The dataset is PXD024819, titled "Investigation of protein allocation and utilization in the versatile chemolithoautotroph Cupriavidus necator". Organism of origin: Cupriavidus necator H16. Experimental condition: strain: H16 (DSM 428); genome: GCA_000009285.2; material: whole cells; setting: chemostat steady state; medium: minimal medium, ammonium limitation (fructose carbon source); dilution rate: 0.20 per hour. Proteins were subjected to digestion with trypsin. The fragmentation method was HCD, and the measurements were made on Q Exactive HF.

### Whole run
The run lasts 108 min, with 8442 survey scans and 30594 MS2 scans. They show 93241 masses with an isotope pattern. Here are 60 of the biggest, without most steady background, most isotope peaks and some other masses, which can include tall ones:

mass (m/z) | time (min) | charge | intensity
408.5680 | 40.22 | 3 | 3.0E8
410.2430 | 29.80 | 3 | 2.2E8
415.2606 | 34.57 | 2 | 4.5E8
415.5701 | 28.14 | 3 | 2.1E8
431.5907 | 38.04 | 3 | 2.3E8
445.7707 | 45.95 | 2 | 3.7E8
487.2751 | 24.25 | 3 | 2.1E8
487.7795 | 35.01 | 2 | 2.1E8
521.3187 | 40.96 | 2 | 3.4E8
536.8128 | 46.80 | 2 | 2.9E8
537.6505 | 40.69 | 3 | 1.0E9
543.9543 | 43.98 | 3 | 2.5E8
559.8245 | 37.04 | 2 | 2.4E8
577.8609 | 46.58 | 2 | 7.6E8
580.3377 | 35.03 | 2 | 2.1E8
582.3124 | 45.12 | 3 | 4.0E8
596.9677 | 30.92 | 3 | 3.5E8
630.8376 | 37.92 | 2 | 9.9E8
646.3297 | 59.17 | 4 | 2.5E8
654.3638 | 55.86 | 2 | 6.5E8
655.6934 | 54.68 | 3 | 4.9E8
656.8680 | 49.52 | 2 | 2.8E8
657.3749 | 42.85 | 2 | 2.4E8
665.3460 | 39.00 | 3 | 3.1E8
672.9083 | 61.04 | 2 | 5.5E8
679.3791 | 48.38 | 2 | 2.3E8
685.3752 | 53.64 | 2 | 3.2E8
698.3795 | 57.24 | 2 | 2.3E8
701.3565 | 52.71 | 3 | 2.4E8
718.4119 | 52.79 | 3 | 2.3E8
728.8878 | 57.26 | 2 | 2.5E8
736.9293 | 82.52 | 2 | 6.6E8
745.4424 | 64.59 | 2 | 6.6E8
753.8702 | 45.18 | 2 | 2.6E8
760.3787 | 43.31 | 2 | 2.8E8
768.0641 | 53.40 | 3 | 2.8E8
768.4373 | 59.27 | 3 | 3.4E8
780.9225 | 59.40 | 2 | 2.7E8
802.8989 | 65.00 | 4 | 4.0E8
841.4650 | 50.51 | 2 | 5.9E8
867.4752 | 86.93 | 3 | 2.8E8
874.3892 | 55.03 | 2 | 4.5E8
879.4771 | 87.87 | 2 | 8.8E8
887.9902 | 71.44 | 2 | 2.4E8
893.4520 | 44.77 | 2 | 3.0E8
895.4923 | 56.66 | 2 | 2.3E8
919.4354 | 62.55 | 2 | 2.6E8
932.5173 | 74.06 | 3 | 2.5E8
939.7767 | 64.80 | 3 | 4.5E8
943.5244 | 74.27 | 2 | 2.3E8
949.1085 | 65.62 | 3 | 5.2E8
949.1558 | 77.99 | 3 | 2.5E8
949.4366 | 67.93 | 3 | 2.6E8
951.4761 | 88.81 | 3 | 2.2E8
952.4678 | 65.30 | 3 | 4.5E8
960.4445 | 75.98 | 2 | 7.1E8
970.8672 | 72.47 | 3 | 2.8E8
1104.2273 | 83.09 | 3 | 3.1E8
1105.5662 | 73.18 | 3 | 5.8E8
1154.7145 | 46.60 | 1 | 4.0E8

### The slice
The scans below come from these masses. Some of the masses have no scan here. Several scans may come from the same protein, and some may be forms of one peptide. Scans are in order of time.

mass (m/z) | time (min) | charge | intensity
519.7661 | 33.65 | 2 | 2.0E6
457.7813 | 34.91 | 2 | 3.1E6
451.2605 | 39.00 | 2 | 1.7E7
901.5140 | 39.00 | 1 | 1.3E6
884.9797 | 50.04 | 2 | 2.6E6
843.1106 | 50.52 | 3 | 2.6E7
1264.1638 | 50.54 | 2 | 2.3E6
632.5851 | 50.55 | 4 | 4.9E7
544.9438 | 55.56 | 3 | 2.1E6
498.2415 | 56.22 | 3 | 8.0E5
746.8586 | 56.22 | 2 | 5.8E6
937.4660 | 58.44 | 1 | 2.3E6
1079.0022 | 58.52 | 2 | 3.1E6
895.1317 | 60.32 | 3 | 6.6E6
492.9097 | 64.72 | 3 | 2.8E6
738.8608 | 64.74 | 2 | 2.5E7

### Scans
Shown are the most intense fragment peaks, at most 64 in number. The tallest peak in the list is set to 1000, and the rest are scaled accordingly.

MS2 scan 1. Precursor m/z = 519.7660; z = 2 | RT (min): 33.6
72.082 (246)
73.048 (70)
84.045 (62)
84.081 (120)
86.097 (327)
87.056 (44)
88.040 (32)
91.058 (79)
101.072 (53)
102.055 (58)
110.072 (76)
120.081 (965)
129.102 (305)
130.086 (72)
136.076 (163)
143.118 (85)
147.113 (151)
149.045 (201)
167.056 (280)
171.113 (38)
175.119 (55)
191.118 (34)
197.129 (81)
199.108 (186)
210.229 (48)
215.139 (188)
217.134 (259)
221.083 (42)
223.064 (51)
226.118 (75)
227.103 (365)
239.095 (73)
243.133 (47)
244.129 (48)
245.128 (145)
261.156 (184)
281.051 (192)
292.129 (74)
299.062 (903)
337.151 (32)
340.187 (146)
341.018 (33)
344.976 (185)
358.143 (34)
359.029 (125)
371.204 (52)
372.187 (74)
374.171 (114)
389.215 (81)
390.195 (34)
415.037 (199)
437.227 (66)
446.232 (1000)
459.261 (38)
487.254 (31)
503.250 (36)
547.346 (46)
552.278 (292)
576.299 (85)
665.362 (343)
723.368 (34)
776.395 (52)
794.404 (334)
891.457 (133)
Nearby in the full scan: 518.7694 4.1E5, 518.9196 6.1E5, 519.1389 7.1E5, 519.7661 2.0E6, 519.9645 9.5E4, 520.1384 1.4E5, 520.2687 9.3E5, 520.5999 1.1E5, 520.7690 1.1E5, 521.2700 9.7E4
Interpretation: FPEIYQNK, 0.99
Assignments:
72.082 (246) = n/a
73.048 (70) = n/a
84.045 (62) = imm(E-18)
84.081 (120) = imm(K-17)
86.097 (327) = imm(L/I)
87.056 (44) = imm(N)
88.040 (32) = n/a
91.058 (79) = n/a
101.072 (53) = imm(Q)
102.055 (58) = imm(E)
110.072 (76) = n/a
120.081 (965) = imm(F)
129.102 (305) = y1-18
130.086 (72) = y1-17
136.076 (163) = imm(Y)
143.118 (85) = n/a
147.113 (151) = y1
149.045 (201) = n/a
167.056 (280) = n/a
171.113 (38) = n/a
175.119 (55) = n/a
191.118 (34) = n/a
197.129 (81) = n/a
199.108 (186) = int. PE-28
210.229 (48) = n/a
215.139 (188) = int. EI-28
217.134 (259) = a2
221.083 (42) = n/a
223.064 (51) = n/a
226.118 (75) = n/a
227.103 (365) = int. PE
239.095 (73) = n/a
243.133 (47) = int. EI
244.129 (48) = y2-17
245.128 (145) = b2
261.156 (184) = y2
281.051 (192) = n/a
292.129 (74) = int. YQ
299.062 (903) = n/a
337.151 (32) = n/a
340.187 (146) = int. PEI
341.018 (33) = n/a
344.976 (185) = n/a
358.143 (34) = n/a
359.029 (125) = n/a
371.204 (52) = y3-18
372.187 (74) = y3-17
374.171 (114) = b3
389.215 (81) = y3
390.195 (34) = n/a
415.037 (199) = n/a
437.227 (66) = y7-18^2
446.232 (1000) = y7^2
459.261 (38) = a4
487.254 (31) = b4
503.250 (36) = int. PEIY
547.346 (46) = n/a
552.278 (292) = y4
576.299 (85) = n/a
665.362 (343) = y5
723.368 (34) = n/a
776.395 (52) = y6-18
794.404 (334) = y6
891.457 (133) = y7

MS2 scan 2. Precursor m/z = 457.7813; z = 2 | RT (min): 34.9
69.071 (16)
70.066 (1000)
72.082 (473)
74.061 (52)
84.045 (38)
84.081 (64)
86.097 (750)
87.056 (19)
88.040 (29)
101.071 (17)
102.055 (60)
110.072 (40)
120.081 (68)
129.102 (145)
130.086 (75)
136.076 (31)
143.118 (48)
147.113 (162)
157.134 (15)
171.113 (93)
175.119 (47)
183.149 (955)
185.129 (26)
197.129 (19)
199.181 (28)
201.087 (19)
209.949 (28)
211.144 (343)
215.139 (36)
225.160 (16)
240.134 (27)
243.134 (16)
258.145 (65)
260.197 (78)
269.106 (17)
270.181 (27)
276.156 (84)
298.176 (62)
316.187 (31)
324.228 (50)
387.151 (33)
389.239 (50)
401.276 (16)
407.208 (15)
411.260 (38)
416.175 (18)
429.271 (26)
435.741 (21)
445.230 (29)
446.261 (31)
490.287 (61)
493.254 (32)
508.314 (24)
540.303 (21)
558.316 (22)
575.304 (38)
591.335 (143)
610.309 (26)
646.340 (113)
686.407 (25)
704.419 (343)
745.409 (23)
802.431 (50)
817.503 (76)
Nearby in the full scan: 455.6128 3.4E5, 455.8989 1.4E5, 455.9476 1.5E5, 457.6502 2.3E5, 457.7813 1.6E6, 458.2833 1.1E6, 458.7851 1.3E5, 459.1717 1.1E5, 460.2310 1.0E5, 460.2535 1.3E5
Interpretation: PILTTLEK, 0.99
Assignments:
69.071 (16) = n/a
70.066 (1000) = imm(P)
72.082 (473) = n/a
74.061 (52) = imm(T)
84.045 (38) = imm(E-18)
84.081 (64) = imm(K-17)
86.097 (750) = imm(L/I)
87.056 (19) = n/a
88.040 (29) = n/a
101.071 (17) = n/a
102.055 (60) = imm(E)
110.072 (40) = n/a
120.081 (68) = n/a
129.102 (145) = y1-18
130.086 (75) = y1-17
136.076 (31) = n/a
143.118 (48) = n/a
147.113 (162) = y1
157.134 (15) = n/a
171.113 (93) = n/a
175.119 (47) = n/a
183.149 (955) = a2
185.129 (26) = n/a
197.129 (19) = int. LT-18
199.181 (28) = n/a
201.087 (19) = n/a
209.949 (28) = n/a
211.144 (343) = b2
215.139 (36) = int. LT
225.160 (16) = n/a
240.134 (27) = n/a
243.134 (16) = int. LE
258.145 (65) = y2-18
260.197 (78) = n/a
269.106 (17) = n/a
270.181 (27) = n/a
276.156 (84) = y2
298.176 (62) = int. LTT-18
316.187 (31) = int. LTT
324.228 (50) = b3
387.151 (33) = n/a
389.239 (50) = y3
401.276 (16) = n/a
407.208 (15) = n/a
411.260 (38) = n/a
416.175 (18) = n/a
429.271 (26) = int. ILTT
435.741 (21) = n/a
445.230 (29) = int. TTLE
446.261 (31) = n/a
490.287 (61) = y4
493.254 (32) = n/a
508.314 (24) = b5-18
540.303 (21) = n/a
558.316 (22) = n/a
575.304 (38) = n/a
591.335 (143) = y5
610.309 (26) = n/a
646.340 (113) = n/a
686.407 (25) = y6-18
704.419 (343) = y6
745.409 (23) = n/a
802.431 (50) = n/a
817.503 (76) = y7

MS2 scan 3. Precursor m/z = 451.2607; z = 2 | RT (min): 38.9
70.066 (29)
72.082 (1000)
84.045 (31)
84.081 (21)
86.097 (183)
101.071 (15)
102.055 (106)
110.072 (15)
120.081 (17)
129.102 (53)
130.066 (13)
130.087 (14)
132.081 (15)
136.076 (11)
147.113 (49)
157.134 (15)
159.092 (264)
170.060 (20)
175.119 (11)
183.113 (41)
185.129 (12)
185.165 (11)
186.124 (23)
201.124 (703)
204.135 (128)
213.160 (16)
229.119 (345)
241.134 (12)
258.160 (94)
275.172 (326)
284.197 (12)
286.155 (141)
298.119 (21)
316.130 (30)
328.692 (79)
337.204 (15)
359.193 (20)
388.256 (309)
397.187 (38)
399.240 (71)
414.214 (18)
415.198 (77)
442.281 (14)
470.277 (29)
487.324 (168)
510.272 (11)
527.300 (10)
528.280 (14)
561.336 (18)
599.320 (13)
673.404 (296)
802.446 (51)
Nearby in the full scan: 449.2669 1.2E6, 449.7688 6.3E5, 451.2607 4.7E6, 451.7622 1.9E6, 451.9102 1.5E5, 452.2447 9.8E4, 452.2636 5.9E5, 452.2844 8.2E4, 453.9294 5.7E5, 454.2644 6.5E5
Interpretation: VEWVIAGK, 0.99
Assignments:
70.066 (29) = n/a
72.082 (1000) = imm(V)
84.045 (31) = imm(E-18)
84.081 (21) = imm(K-17)
86.097 (183) = imm(L/I)
101.071 (15) = n/a
102.055 (106) = imm(E)
110.072 (15) = n/a
120.081 (17) = n/a
129.102 (53) = y1-18
130.066 (13) = n/a
130.087 (14) = y1-17
132.081 (15) = n/a
136.076 (11) = n/a
147.113 (49) = y1
157.134 (15) = int. IA-28
159.092 (264) = imm(W)
170.060 (20) = n/a
175.119 (11) = n/a
183.113 (41) = n/a
185.129 (12) = int. IA
185.165 (11) = int. VI-28
186.124 (23) = y2-18
201.124 (703) = a2
204.135 (128) = y2
213.160 (16) = int. VI
229.119 (345) = b2
241.134 (12) = n/a
258.160 (94) = int. WV-28
275.172 (326) = y3
284.197 (12) = int. VIA
286.155 (141) = int. WV
298.119 (21) = int. EW-18
316.130 (30) = int. EW
328.692 (79) = y6-17^2
337.204 (15) = y6^2
359.193 (20) = n/a
388.256 (309) = y4
397.187 (38) = b3-18
399.240 (71) = int. WVI
414.214 (18) = n/a
415.198 (77) = b3
442.281 (14) = n/a
470.277 (29) = int. WVIA
487.324 (168) = y5
510.272 (11) = n/a
527.300 (10) = n/a
528.280 (14) = int. EWVI
561.336 (18) = n/a
599.320 (13) = n/a
673.404 (296) = y6
802.446 (51) = y7

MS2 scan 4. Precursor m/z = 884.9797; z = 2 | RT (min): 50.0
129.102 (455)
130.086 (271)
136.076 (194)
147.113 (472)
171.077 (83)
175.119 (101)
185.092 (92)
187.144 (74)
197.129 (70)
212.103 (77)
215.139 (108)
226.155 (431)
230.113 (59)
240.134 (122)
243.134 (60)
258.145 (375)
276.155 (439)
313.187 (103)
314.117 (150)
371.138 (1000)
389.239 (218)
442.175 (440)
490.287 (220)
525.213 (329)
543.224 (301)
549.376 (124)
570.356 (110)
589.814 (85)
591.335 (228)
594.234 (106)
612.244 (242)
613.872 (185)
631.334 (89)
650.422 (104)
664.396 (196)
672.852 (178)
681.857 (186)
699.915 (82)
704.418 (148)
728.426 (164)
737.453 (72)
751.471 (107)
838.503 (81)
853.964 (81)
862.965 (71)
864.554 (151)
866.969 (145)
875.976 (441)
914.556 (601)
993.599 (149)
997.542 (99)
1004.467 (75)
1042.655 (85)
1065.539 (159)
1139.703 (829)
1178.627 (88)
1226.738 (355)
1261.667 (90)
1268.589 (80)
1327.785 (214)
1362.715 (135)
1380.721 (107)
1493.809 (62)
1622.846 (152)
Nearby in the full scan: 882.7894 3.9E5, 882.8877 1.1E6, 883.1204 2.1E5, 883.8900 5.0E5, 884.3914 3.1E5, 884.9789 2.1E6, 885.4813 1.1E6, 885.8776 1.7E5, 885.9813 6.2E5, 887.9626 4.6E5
Against scan 2, this peptide measures about 854.40 Da heavier. Recurring here: that scan's y1, y2, y3, y4, y5 and y6. Shifted by that mass: scan 2's b2 to 1065.54 (b11 here), b3 to 1178.63 (b12 here).
Interpretation: C[Pyro-carbamidomethyl]GLGATSPKPILTTLEK, 0.70
Assignments:
129.102 (455) = y1-18
130.086 (271) = y1-17
136.076 (194) = n/a
147.113 (472) = y1
171.077 (83) = n/a
175.119 (101) = n/a
185.092 (92) = int. SP
187.144 (74) = int. LT-28
197.129 (70) = int. LT-18
212.103 (77) = int. GAT-18
215.139 (108) = int. LT
226.155 (431) = int. PK
230.113 (59) = int. GAT
240.134 (122) = n/a
243.134 (60) = int. LE
258.145 (375) = y2-18
276.155 (439) = y2
313.187 (103) = int. SPK
314.117 (150) = b3
371.138 (1000) = b4
389.239 (218) = y3
442.175 (440) = b5
490.287 (220) = y4
525.213 (329) = b6-18
543.224 (301) = b6
549.376 (124) = int. PKPIL
570.356 (110) = y10^2
589.814 (85) = b12^2
591.335 (228) = y5
594.234 (106) = n/a
612.244 (242) = b7-18
613.872 (185) = y11^2
631.334 (89) = b13-18^2
650.422 (104) = int. PKPILT
664.396 (196) = y12^2
672.852 (178) = n/a
681.857 (186) = b14-18^2
699.915 (82) = y13^2
704.418 (148) = y6
728.426 (164) = y14^2
737.453 (72) = n/a
751.471 (107) = n/a
838.503 (81) = n/a
853.964 (81) = n/a
862.965 (71) = n/a
864.554 (151) = n/a
866.969 (145) = n/a
875.976 (441) = precursor-18^2
914.556 (601) = y8
993.599 (149) = n/a
997.542 (99) = n/a
1004.467 (75) = n/a
1042.655 (85) = y9
1065.539 (159) = b11
1139.703 (829) = y10
1178.627 (88) = b12
1226.738 (355) = y11
1261.667 (90) = b13-18
1268.589 (80) = n/a
1327.785 (214) = y12
1362.715 (135) = b14-18
1380.721 (107) = b14
1493.809 (62) = b15
1622.846 (152) = b16

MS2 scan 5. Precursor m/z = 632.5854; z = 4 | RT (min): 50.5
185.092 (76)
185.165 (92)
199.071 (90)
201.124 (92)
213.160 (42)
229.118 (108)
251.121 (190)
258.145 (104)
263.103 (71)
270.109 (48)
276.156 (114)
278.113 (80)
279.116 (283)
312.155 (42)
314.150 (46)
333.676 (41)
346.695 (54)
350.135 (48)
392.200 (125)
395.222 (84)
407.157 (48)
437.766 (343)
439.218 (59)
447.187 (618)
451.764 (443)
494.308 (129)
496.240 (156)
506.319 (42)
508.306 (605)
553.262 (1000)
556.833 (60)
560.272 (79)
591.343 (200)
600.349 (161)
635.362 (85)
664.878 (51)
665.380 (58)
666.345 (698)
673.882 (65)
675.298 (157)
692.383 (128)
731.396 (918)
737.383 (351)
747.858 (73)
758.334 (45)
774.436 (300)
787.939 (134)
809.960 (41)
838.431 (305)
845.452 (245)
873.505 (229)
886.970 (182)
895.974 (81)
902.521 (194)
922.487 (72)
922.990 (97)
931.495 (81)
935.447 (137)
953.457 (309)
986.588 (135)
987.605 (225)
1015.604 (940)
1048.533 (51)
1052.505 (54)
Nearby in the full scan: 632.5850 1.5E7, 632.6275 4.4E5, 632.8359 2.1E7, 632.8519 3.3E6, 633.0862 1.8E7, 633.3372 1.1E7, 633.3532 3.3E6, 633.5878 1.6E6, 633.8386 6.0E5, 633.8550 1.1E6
Interpretation: LVRHEGPLLPSFDLDTALGGYEK, 0.99
Assignments:
185.092 (76) = int. PS
185.165 (92) = a2
199.071 (90) = n/a
201.124 (92) = int. DL-28
213.160 (42) = b2
229.118 (108) = int. DL
251.121 (190) = n/a
258.145 (104) = y2-18
263.103 (71) = int. FD
270.109 (48) = n/a
276.156 (114) = y2
278.113 (80) = int. GGY
279.116 (283) = n/a
312.155 (42) = n/a
314.150 (46) = n/a
333.676 (41) = y6^2
346.695 (54) = b6^2
350.135 (48) = int. SFD
392.200 (125) = n/a
395.222 (84) = b7^2
407.157 (48) = int. GGYE
437.766 (343) = n/a
439.218 (59) = y3
447.187 (618) = int. PSFD
451.764 (443) = b8^2
494.308 (129) = n/a
496.240 (156) = y4
506.319 (42) = b4
508.306 (605) = b9^2
553.262 (1000) = y5
556.833 (60) = b10^2
560.272 (79) = int. PSFDL
591.343 (200) = b11-18^2
600.349 (161) = b11^2
635.362 (85) = b5
664.878 (51) = b12-18^2
665.380 (58) = b12-18^2 M+1
666.345 (698) = y6
673.882 (65) = b12^2
675.298 (157) = int. PSFDLD
692.383 (128) = b6
731.396 (918) = b13^2
737.383 (351) = y7
747.858 (73) = y14-18^2
758.334 (45) = n/a
774.436 (300) = n/a
787.939 (134) = b14^2
809.960 (41) = n/a
838.431 (305) = y8
845.452 (245) = b15^2
873.505 (229) = n/a
886.970 (182) = b16-18^2
895.974 (81) = b16^2
902.521 (194) = b8
922.487 (72) = b17-18^2
922.990 (97) = b17-18^2 M+1
931.495 (81) = b17^2
935.447 (137) = y9-18
953.457 (309) = y9
986.588 (135) = n/a
987.605 (225) = a9
1015.604 (940) = b9
1048.533 (51) = y10-18
1052.505 (54) = n/a

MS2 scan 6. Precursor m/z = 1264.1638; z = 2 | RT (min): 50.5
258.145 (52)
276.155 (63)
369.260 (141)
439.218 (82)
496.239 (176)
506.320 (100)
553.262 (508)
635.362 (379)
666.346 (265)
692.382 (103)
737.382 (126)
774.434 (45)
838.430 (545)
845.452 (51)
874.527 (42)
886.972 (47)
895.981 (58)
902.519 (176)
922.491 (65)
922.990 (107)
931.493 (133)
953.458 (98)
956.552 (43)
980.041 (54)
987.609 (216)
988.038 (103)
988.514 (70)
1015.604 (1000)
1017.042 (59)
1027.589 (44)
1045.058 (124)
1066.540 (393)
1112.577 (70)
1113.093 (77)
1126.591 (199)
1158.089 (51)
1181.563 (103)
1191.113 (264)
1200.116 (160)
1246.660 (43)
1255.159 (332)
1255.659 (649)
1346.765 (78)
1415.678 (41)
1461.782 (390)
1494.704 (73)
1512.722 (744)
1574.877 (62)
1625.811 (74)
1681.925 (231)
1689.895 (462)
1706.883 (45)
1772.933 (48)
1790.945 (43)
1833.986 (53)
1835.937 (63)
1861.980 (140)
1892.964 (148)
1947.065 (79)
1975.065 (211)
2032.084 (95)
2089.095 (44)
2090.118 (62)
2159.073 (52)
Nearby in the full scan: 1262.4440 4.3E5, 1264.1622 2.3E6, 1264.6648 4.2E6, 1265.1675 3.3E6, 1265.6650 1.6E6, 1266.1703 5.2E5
The same neutral mass as scan 5, at another charge and at about the same time. Shared peaks include scan 5's y2, y3, y4, y5, y6, y7, y8 and y9.
Interpretation: LVRHEGPLLPSFDLDTALGGYEK, 0.99
Assignments:
258.145 (52) = y2-18
276.155 (63) = y2
369.260 (141) = b3
439.218 (82) = y3
496.239 (176) = y4
506.320 (100) = b4
553.262 (508) = y5
635.362 (379) = b5
666.346 (265) = y6
692.382 (103) = b6
737.382 (126) = y7
774.434 (45) = n/a
838.430 (545) = y8
845.452 (51) = b15^2
874.527 (42) = a8
886.972 (47) = b16-18^2
895.981 (58) = b16^2
902.519 (176) = b8
922.491 (65) = b17-18^2
922.990 (107) = b17-18^2 M+1
931.493 (133) = b17^2
953.458 (98) = y9
956.552 (43) = n/a
980.041 (54) = n/a
987.609 (216) = a9
988.038 (103) = b18^2
988.514 (70) = n/a
1015.604 (1000) = b9
1017.042 (59) = n/a
1027.589 (44) = n/a
1045.058 (124) = b20^2
1066.540 (393) = y10
1112.577 (70) = n/a
1113.093 (77) = n/a
1126.591 (199) = b21^2
1158.089 (51) = y21^2
1181.563 (103) = y11
1191.113 (264) = b22^2
1200.116 (160) = n/a
1246.660 (43) = n/a
1255.159 (332) = precursor-18^2
1255.659 (649) = precursor-17^2
1346.765 (78) = b12
1415.678 (41) = y13
1461.782 (390) = b13
1494.704 (73) = y14-18
1512.722 (744) = y14
1574.877 (62) = b14
1625.811 (74) = y15
1681.925 (231) = n/a
1689.895 (462) = b15
1706.883 (45) = n/a
1772.933 (48) = b16-18
1790.945 (43) = b16
1833.986 (53) = a17
1835.937 (63) = y17
1861.980 (140) = b17
1892.964 (148) = y18
1947.065 (79) = a18
1975.065 (211) = b18
2032.084 (95) = b19
2089.095 (44) = b20
2090.118 (62) = n/a
2159.073 (52) = y20

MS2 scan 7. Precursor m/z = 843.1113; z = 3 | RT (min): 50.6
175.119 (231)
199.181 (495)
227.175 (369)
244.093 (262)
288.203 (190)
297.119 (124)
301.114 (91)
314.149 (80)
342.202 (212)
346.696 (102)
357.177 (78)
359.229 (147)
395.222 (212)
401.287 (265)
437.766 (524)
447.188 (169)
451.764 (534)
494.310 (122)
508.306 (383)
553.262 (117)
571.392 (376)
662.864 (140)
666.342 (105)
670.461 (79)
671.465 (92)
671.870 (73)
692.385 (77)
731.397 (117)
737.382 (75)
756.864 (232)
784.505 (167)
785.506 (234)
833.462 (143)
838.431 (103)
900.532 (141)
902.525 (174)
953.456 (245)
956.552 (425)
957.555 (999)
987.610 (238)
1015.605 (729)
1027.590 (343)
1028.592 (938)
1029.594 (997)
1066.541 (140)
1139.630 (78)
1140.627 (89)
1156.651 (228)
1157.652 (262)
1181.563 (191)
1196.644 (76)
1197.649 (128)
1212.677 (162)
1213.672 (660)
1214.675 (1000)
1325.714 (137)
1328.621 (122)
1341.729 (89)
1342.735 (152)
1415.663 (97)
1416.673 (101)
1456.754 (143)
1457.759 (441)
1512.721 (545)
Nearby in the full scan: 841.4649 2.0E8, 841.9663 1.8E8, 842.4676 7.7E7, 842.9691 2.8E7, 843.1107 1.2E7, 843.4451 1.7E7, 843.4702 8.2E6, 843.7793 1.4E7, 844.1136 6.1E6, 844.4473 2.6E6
The same neutral mass as scan 5, at another charge and at about the same time. Recurring here: scan 5's b9, b9^2, b13^2, y5, y6, y7, y8 and y9.
Interpretation: LVRHEGPLLPSFDLDTALGGYEK, 0.99
Assignments:
175.119 (231) = n/a
199.181 (495) = n/a
227.175 (369) = n/a
244.093 (262) = n/a
288.203 (190) = n/a
297.119 (124) = n/a
301.114 (91) = n/a
314.149 (80) = n/a
342.202 (212) = n/a
346.696 (102) = b6^2
357.177 (78) = n/a
359.229 (147) = n/a
395.222 (212) = b7^2
401.287 (265) = n/a
437.766 (524) = n/a
447.188 (169) = int. PSFD
451.764 (534) = b8^2
494.310 (122) = n/a
508.306 (383) = b9^2
553.262 (117) = y5
571.392 (376) = n/a
662.864 (140) = n/a
666.342 (105) = y6
670.461 (79) = n/a
671.465 (92) = n/a
671.870 (73) = n/a
692.385 (77) = b6
731.397 (117) = b13^2
737.382 (75) = y7
756.864 (232) = y14^2
784.505 (167) = n/a
785.506 (234) = n/a
833.462 (143) = n/a
838.431 (103) = y8
900.532 (141) = n/a
902.525 (174) = b8
953.456 (245) = y9
956.552 (425) = n/a
957.555 (999) = n/a
987.610 (238) = a9
1015.605 (729) = b9
1027.590 (343) = n/a
1028.592 (938) = n/a
1029.594 (997) = n/a
1066.541 (140) = y10
1139.630 (78) = n/a
1140.627 (89) = n/a
1156.651 (228) = n/a
1157.652 (262) = n/a
1181.563 (191) = y11
1196.644 (76) = n/a
1197.649 (128) = n/a
1212.677 (162) = n/a
1213.672 (660) = n/a
1214.675 (1000) = n/a
1325.714 (137) = n/a
1328.621 (122) = n/a
1341.729 (89) = n/a
1342.735 (152) = n/a
1415.663 (97) = y13
1416.673 (101) = y13 M+1
1456.754 (143) = n/a
1457.759 (441) = n/a
1512.721 (545) = y14

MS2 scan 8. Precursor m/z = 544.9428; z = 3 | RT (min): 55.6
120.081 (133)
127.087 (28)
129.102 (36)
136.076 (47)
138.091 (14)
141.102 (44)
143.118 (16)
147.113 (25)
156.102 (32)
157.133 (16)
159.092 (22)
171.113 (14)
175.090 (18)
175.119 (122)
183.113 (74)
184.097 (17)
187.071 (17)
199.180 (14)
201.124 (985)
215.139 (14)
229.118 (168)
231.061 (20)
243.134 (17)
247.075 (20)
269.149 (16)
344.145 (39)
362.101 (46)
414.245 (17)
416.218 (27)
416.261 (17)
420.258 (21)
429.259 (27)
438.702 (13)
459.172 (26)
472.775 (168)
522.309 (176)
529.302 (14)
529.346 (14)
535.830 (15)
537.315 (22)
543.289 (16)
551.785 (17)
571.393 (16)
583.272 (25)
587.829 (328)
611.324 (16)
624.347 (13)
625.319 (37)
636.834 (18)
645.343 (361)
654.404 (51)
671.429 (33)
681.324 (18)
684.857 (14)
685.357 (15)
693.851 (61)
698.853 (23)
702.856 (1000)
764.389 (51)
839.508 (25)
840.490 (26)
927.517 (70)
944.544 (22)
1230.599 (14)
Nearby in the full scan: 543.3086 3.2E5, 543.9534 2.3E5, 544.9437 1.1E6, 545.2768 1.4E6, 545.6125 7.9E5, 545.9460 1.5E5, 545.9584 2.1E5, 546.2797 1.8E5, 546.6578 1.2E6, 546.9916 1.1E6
Interpretation: DLDDMVSWGALVRR, 0.99
Assignments:
120.081 (133) = n/a
127.087 (28) = n/a
129.102 (36) = n/a
136.076 (47) = n/a
138.091 (14) = n/a
141.102 (44) = n/a
143.118 (16) = n/a
147.113 (25) = n/a
156.102 (32) = n/a
157.133 (16) = n/a
159.092 (22) = imm(W)
171.113 (14) = n/a
175.090 (18) = n/a
175.119 (122) = y1
183.113 (74) = n/a
184.097 (17) = n/a
187.071 (17) = n/a
199.180 (14) = n/a
201.124 (985) = a2
215.139 (14) = n/a
229.118 (168) = b2
231.061 (20) = int. DD
243.134 (17) = n/a
247.075 (20) = int. DM
269.149 (16) = n/a
344.145 (39) = b3
362.101 (46) = int. DDM
414.245 (17) = n/a
416.218 (27) = n/a
416.261 (17) = n/a
420.258 (21) = n/a
429.259 (27) = y7^2
438.702 (13) = n/a
459.172 (26) = b4
472.775 (168) = y8^2
522.309 (176) = y9^2
529.302 (14) = n/a
529.346 (14) = n/a
535.830 (15) = n/a
537.315 (22) = n/a
543.289 (16) = n/a
551.785 (17) = n/a
571.393 (16) = n/a
583.272 (25) = n/a
587.829 (328) = y10^2
611.324 (16) = n/a
624.347 (13) = n/a
625.319 (37) = n/a
636.834 (18) = y11-17^2
645.343 (361) = y11^2
654.404 (51) = y6-17
671.429 (33) = y6
681.324 (18) = n/a
684.857 (14) = n/a
685.357 (15) = n/a
693.851 (61) = y12-18^2
698.853 (23) = n/a
702.856 (1000) = y12^2
764.389 (51) = n/a
839.508 (25) = n/a
840.490 (26) = y7-17
927.517 (70) = y8-17
944.544 (22) = y8
1230.599 (14) = n/a

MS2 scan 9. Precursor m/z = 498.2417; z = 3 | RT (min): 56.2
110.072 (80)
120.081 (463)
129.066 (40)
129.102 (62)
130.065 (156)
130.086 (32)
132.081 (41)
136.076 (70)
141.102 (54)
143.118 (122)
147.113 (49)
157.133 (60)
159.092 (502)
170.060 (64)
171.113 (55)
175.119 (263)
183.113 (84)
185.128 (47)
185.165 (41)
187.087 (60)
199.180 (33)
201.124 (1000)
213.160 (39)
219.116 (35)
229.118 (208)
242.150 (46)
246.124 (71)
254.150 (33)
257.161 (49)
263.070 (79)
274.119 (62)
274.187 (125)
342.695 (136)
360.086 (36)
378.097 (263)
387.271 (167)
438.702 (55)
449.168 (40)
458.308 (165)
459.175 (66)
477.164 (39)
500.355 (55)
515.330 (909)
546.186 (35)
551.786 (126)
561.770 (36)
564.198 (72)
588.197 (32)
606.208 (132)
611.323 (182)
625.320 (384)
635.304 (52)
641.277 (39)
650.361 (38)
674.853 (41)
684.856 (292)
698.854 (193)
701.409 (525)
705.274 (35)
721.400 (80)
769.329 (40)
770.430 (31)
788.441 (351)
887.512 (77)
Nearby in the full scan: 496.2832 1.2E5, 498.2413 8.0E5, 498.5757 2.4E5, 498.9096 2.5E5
Relative to scan 8, the neutral mass is about 140.10 Da lighter. The peaks in common include that scan's b2, b4 and y1.
Interpretation: DLDDM[Oxidation]VSWGALVR, 0.99
Assignments:
110.072 (80) = n/a
120.081 (463) = n/a
129.066 (40) = int. GA
129.102 (62) = n/a
130.065 (156) = n/a
130.086 (32) = n/a
132.081 (41) = n/a
136.076 (70) = n/a
141.102 (54) = n/a
143.118 (122) = n/a
147.113 (49) = n/a
157.133 (60) = int. AL-28
159.092 (502) = imm(W)
170.060 (64) = n/a
171.113 (55) = n/a
175.119 (263) = y1
183.113 (84) = n/a
185.128 (47) = int. AL
185.165 (41) = int. LV-28
187.087 (60) = n/a
199.180 (33) = n/a
201.124 (1000) = a2
213.160 (39) = int. LV
219.116 (35) = n/a
229.118 (208) = b2
242.150 (46) = int. GAL
246.124 (71) = int. SW-28
254.150 (33) = n/a
257.161 (49) = y2-17
263.070 (79) = int. DM[Oxidation]
274.119 (62) = int. SW
274.187 (125) = y2
342.695 (136) = y6-17^2
360.086 (36) = n/a
378.097 (263) = int. DDM[Oxidation]
387.271 (167) = y3
438.702 (55) = n/a
449.168 (40) = int. DM[Oxidation]VS
458.308 (165) = y4
459.175 (66) = b4
477.164 (39) = int. DDM[Oxidation]V
500.355 (55) = n/a
515.330 (909) = y5
546.186 (35) = n/a
551.786 (126) = n/a
561.770 (36) = n/a
564.198 (72) = n/a
588.197 (32) = b5-18
606.208 (132) = b5
611.323 (182) = n/a
625.320 (384) = n/a
635.304 (52) = n/a
641.277 (39) = b6-64
650.361 (38) = n/a
674.853 (41) = n/a
684.856 (292) = n/a
698.854 (193) = n/a
701.409 (525) = y6
705.274 (35) = b6
721.400 (80) = n/a
769.329 (40) = n/a
770.430 (31) = y7-18
788.441 (351) = y7
887.512 (77) = y8

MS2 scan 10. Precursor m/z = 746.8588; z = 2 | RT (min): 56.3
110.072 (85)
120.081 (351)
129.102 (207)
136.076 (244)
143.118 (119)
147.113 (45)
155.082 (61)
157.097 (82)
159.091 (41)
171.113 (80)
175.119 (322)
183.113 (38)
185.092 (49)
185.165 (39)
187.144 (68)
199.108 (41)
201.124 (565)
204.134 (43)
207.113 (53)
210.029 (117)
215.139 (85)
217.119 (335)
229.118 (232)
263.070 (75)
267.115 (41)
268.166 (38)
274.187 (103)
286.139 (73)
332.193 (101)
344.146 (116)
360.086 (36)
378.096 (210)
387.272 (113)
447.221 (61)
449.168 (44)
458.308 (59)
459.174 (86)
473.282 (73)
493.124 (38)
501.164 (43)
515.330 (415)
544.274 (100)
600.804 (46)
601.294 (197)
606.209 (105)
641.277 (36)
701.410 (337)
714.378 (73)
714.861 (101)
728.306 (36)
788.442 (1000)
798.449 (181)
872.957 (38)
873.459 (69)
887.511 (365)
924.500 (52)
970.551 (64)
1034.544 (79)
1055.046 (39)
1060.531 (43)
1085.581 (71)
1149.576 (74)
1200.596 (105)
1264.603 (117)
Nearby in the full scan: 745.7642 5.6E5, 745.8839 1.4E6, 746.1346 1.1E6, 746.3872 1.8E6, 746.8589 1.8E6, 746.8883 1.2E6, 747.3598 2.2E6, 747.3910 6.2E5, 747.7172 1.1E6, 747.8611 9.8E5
Same neutral mass as scan 9, in a different charge state and at about the same time. The peaks in common include scan 9's y1, y2, y3, y4, y5, y6, y7 and y8.
Interpretation: DLDDM[Oxidation]VSWGALVR, 0.99
Assignments:
110.072 (85) = n/a
120.081 (351) = n/a
129.102 (207) = n/a
136.076 (244) = n/a
143.118 (119) = n/a
147.113 (45) = n/a
155.082 (61) = n/a
157.097 (82) = n/a
159.091 (41) = imm(W)
171.113 (80) = n/a
175.119 (322) = y1
183.113 (38) = n/a
185.092 (49) = n/a
185.165 (39) = n/a
187.144 (68) = n/a
199.108 (41) = n/a
201.124 (565) = a2
204.134 (43) = n/a
207.113 (53) = n/a
210.029 (117) = n/a
215.139 (85) = n/a
217.119 (335) = n/a
229.118 (232) = b2
263.070 (75) = int. DM[Oxidation]
267.115 (41) = n/a
268.166 (38) = n/a
274.187 (103) = y2
286.139 (73) = n/a
332.193 (101) = n/a
344.146 (116) = b3
360.086 (36) = n/a
378.096 (210) = int. DDM[Oxidation]
387.272 (113) = y3
447.221 (61) = n/a
449.168 (44) = int. DM[Oxidation]VS
458.308 (59) = y4
459.174 (86) = b4
473.282 (73) = n/a
493.124 (38) = n/a
501.164 (43) = n/a
515.330 (415) = y5
544.274 (100) = n/a
600.804 (46) = n/a
601.294 (197) = n/a
606.209 (105) = b5
641.277 (36) = b6-64
701.410 (337) = y6
714.378 (73) = n/a
714.861 (101) = precursor-64^2
728.306 (36) = b7-64
788.442 (1000) = y7
798.449 (181) = n/a
872.957 (38) = n/a
873.459 (69) = n/a
887.511 (365) = y8
924.500 (52) = n/a
970.551 (64) = y9-64
1034.544 (79) = y9
1055.046 (39) = n/a
1060.531 (43) = n/a
1085.581 (71) = y10-64
1149.576 (74) = y10
1200.596 (105) = y11-64
1264.603 (117) = y11

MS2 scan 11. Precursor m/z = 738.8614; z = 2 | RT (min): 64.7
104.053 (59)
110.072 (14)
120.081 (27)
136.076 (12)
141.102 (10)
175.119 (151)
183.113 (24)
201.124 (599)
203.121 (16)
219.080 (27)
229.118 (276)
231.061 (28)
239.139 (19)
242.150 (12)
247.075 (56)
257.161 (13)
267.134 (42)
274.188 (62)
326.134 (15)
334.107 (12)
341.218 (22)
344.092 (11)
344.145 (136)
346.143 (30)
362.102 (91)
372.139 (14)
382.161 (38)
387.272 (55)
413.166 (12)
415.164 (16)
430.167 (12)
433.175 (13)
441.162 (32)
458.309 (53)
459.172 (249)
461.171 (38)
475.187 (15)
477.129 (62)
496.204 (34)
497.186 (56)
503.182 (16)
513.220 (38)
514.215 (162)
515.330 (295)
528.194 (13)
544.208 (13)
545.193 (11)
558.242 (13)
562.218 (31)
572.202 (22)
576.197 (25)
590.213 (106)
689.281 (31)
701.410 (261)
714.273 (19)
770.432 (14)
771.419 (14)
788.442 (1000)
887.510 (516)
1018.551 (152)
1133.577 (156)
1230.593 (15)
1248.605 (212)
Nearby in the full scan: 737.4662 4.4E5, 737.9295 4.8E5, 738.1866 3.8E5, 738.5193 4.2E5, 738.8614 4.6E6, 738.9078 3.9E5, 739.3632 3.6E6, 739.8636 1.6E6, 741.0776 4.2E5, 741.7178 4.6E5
Relative to scan 10, this peptide measures about 15.99 Da lighter. Recurring here: scan 10's y1, y2, y3, y4, y5, y6, y7 and y8. Moved by the same mass: that scan's b5 to 590.21, y9 to 1018.55, y10 to 1133.58, y11 to 1248.61.
Interpretation: DLDDMVSWGALVR, 0.99
Assignments:
104.053 (59) = imm(M)
110.072 (14) = n/a
120.081 (27) = n/a
136.076 (12) = n/a
141.102 (10) = n/a
175.119 (151) = y1
183.113 (24) = n/a
201.124 (599) = a2
203.121 (16) = n/a
219.080 (27) = int. DM-28
229.118 (276) = b2
231.061 (28) = int. DD
239.139 (19) = n/a
242.150 (12) = int. GAL
247.075 (56) = int. DM
257.161 (13) = y2-17
267.134 (42) = n/a
274.188 (62) = y2
326.134 (15) = b3-18
334.107 (12) = n/a
341.218 (22) = int. GALV
344.092 (11) = n/a
344.145 (136) = b3
346.143 (30) = int. DMV
362.102 (91) = int. DDM
372.139 (14) = n/a
382.161 (38) = n/a
387.272 (55) = y3
413.166 (12) = n/a
415.164 (16) = n/a
430.167 (12) = n/a
433.175 (13) = int. DMVS
441.162 (32) = b4-18
458.309 (53) = y4
459.172 (249) = b4
461.171 (38) = int. DDMV
475.187 (15) = int. LDDM
477.129 (62) = n/a
496.204 (34) = n/a
497.186 (56) = n/a
503.182 (16) = n/a
513.220 (38) = n/a
514.215 (162) = n/a
515.330 (295) = y5
528.194 (13) = n/a
544.208 (13) = n/a
545.193 (11) = n/a
558.242 (13) = n/a
562.218 (31) = a5
572.202 (22) = b5-18
576.197 (25) = n/a
590.213 (106) = b5
689.281 (31) = b6
701.410 (261) = y6
714.273 (19) = n/a
770.432 (14) = y7-18
771.419 (14) = y7-17
788.442 (1000) = y7
887.510 (516) = y8
1018.551 (152) = y9
1133.577 (156) = y10
1230.593 (15) = y11-18
1248.605 (212) = y11

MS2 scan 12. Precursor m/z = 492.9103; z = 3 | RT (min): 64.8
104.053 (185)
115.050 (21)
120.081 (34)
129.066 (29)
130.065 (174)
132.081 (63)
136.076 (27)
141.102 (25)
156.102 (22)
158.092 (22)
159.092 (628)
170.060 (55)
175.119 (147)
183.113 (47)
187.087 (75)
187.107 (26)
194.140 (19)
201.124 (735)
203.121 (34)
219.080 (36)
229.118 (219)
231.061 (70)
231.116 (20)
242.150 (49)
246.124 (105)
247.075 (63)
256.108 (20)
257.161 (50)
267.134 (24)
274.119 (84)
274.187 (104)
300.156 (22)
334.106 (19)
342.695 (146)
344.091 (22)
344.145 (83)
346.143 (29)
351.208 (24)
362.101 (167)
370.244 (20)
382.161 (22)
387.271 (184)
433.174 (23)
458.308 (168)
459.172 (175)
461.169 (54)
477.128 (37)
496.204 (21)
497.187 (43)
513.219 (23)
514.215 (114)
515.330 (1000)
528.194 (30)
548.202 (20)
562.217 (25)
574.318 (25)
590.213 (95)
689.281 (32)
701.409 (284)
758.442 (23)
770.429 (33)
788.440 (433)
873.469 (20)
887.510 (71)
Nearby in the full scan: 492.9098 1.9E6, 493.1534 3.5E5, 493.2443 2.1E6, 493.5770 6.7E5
The same neutral mass as scan 11, in a different charge state and at about the same time. Shared peaks include scan 11's y1, y2, y3, y4, y5, y6, y7 and y8.
Interpretation: DLDDMVSWGALVR, 0.99
Assignments:
104.053 (185) = imm(M)
115.050 (21) = n/a
120.081 (34) = n/a
129.066 (29) = int. GA
130.065 (174) = n/a
132.081 (63) = n/a
136.076 (27) = n/a
141.102 (25) = n/a
156.102 (22) = n/a
158.092 (22) = y1-17
159.092 (628) = imm(W)
170.060 (55) = n/a
175.119 (147) = y1
183.113 (47) = n/a
187.087 (75) = n/a
187.107 (26) = int. VS
194.140 (19) = y3^2
201.124 (735) = a2
203.121 (34) = int. MV-28
219.080 (36) = int. DM-28
229.118 (219) = b2
231.061 (70) = int. DD
231.116 (20) = int. MV
242.150 (49) = int. GAL
246.124 (105) = int. SW-28
247.075 (63) = int. DM
256.108 (20) = int. SW-18
257.161 (50) = y2-17
267.134 (24) = n/a
274.119 (84) = int. SW
274.187 (104) = y2
300.156 (22) = n/a
334.106 (19) = n/a
342.695 (146) = y6-17^2
344.091 (22) = n/a
344.145 (83) = b3
346.143 (29) = int. DMV
351.208 (24) = y6^2
362.101 (167) = int. DDM
370.244 (20) = y3-17
382.161 (22) = n/a
387.271 (184) = y3
433.174 (23) = int. DMVS
458.308 (168) = y4
459.172 (175) = b4
461.169 (54) = int. DDMV
477.128 (37) = n/a
496.204 (21) = n/a
497.187 (43) = n/a
513.219 (23) = n/a
514.215 (114) = n/a
515.330 (1000) = y5
528.194 (30) = n/a
548.202 (20) = n/a
562.217 (25) = a5
574.318 (25) = n/a
590.213 (95) = b5
689.281 (32) = b6
701.409 (284) = y6
758.442 (23) = n/a
770.429 (33) = y7-18
788.440 (433) = y7
873.469 (20) = n/a
887.510 (71) = y8

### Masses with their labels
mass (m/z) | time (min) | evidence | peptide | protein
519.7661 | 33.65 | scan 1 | FPEIYQNK | hoxF
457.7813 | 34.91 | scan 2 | PILTTLEK | hoxF
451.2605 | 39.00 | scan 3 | VEWVIAGK | hoxF
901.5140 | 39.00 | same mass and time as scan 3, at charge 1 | VEWVIAGK | hoxF
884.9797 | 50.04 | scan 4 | C[Pyro-carbamidomethyl]GLGATSPKPILTTLEK (uncertain) | hoxF, if the peptide is right
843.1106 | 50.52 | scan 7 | LVRHEGPLLPSFDLDTALGGYEK | hoxF
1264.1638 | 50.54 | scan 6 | LVRHEGPLLPSFDLDTALGGYEK | hoxF
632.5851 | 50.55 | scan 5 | LVRHEGPLLPSFDLDTALGGYEK | hoxF
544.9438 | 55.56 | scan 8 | DLDDMVSWGALVRR | hoxF
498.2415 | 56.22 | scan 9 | DLDDM[Oxidation]VSWGALVR | hoxF
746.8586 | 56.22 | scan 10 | DLDDM[Oxidation]VSWGALVR | hoxF
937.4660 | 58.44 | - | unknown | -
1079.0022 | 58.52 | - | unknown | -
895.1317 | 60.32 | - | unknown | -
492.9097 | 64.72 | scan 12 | DLDDMVSWGALVR | hoxF
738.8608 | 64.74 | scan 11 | DLDDMVSWGALVR | hoxF

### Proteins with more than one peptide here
- Scans 1, 2, 3, 5, 6, 7, 8, 9, 10, 11 and 12: 6 peptides of NAD-reducing hydrogenase HoxS subunit alpha (hoxF, P22317). These scans cover residues 516-523, 528-541 and 554-592 of its 602 residues. Scan 4 may belong here too.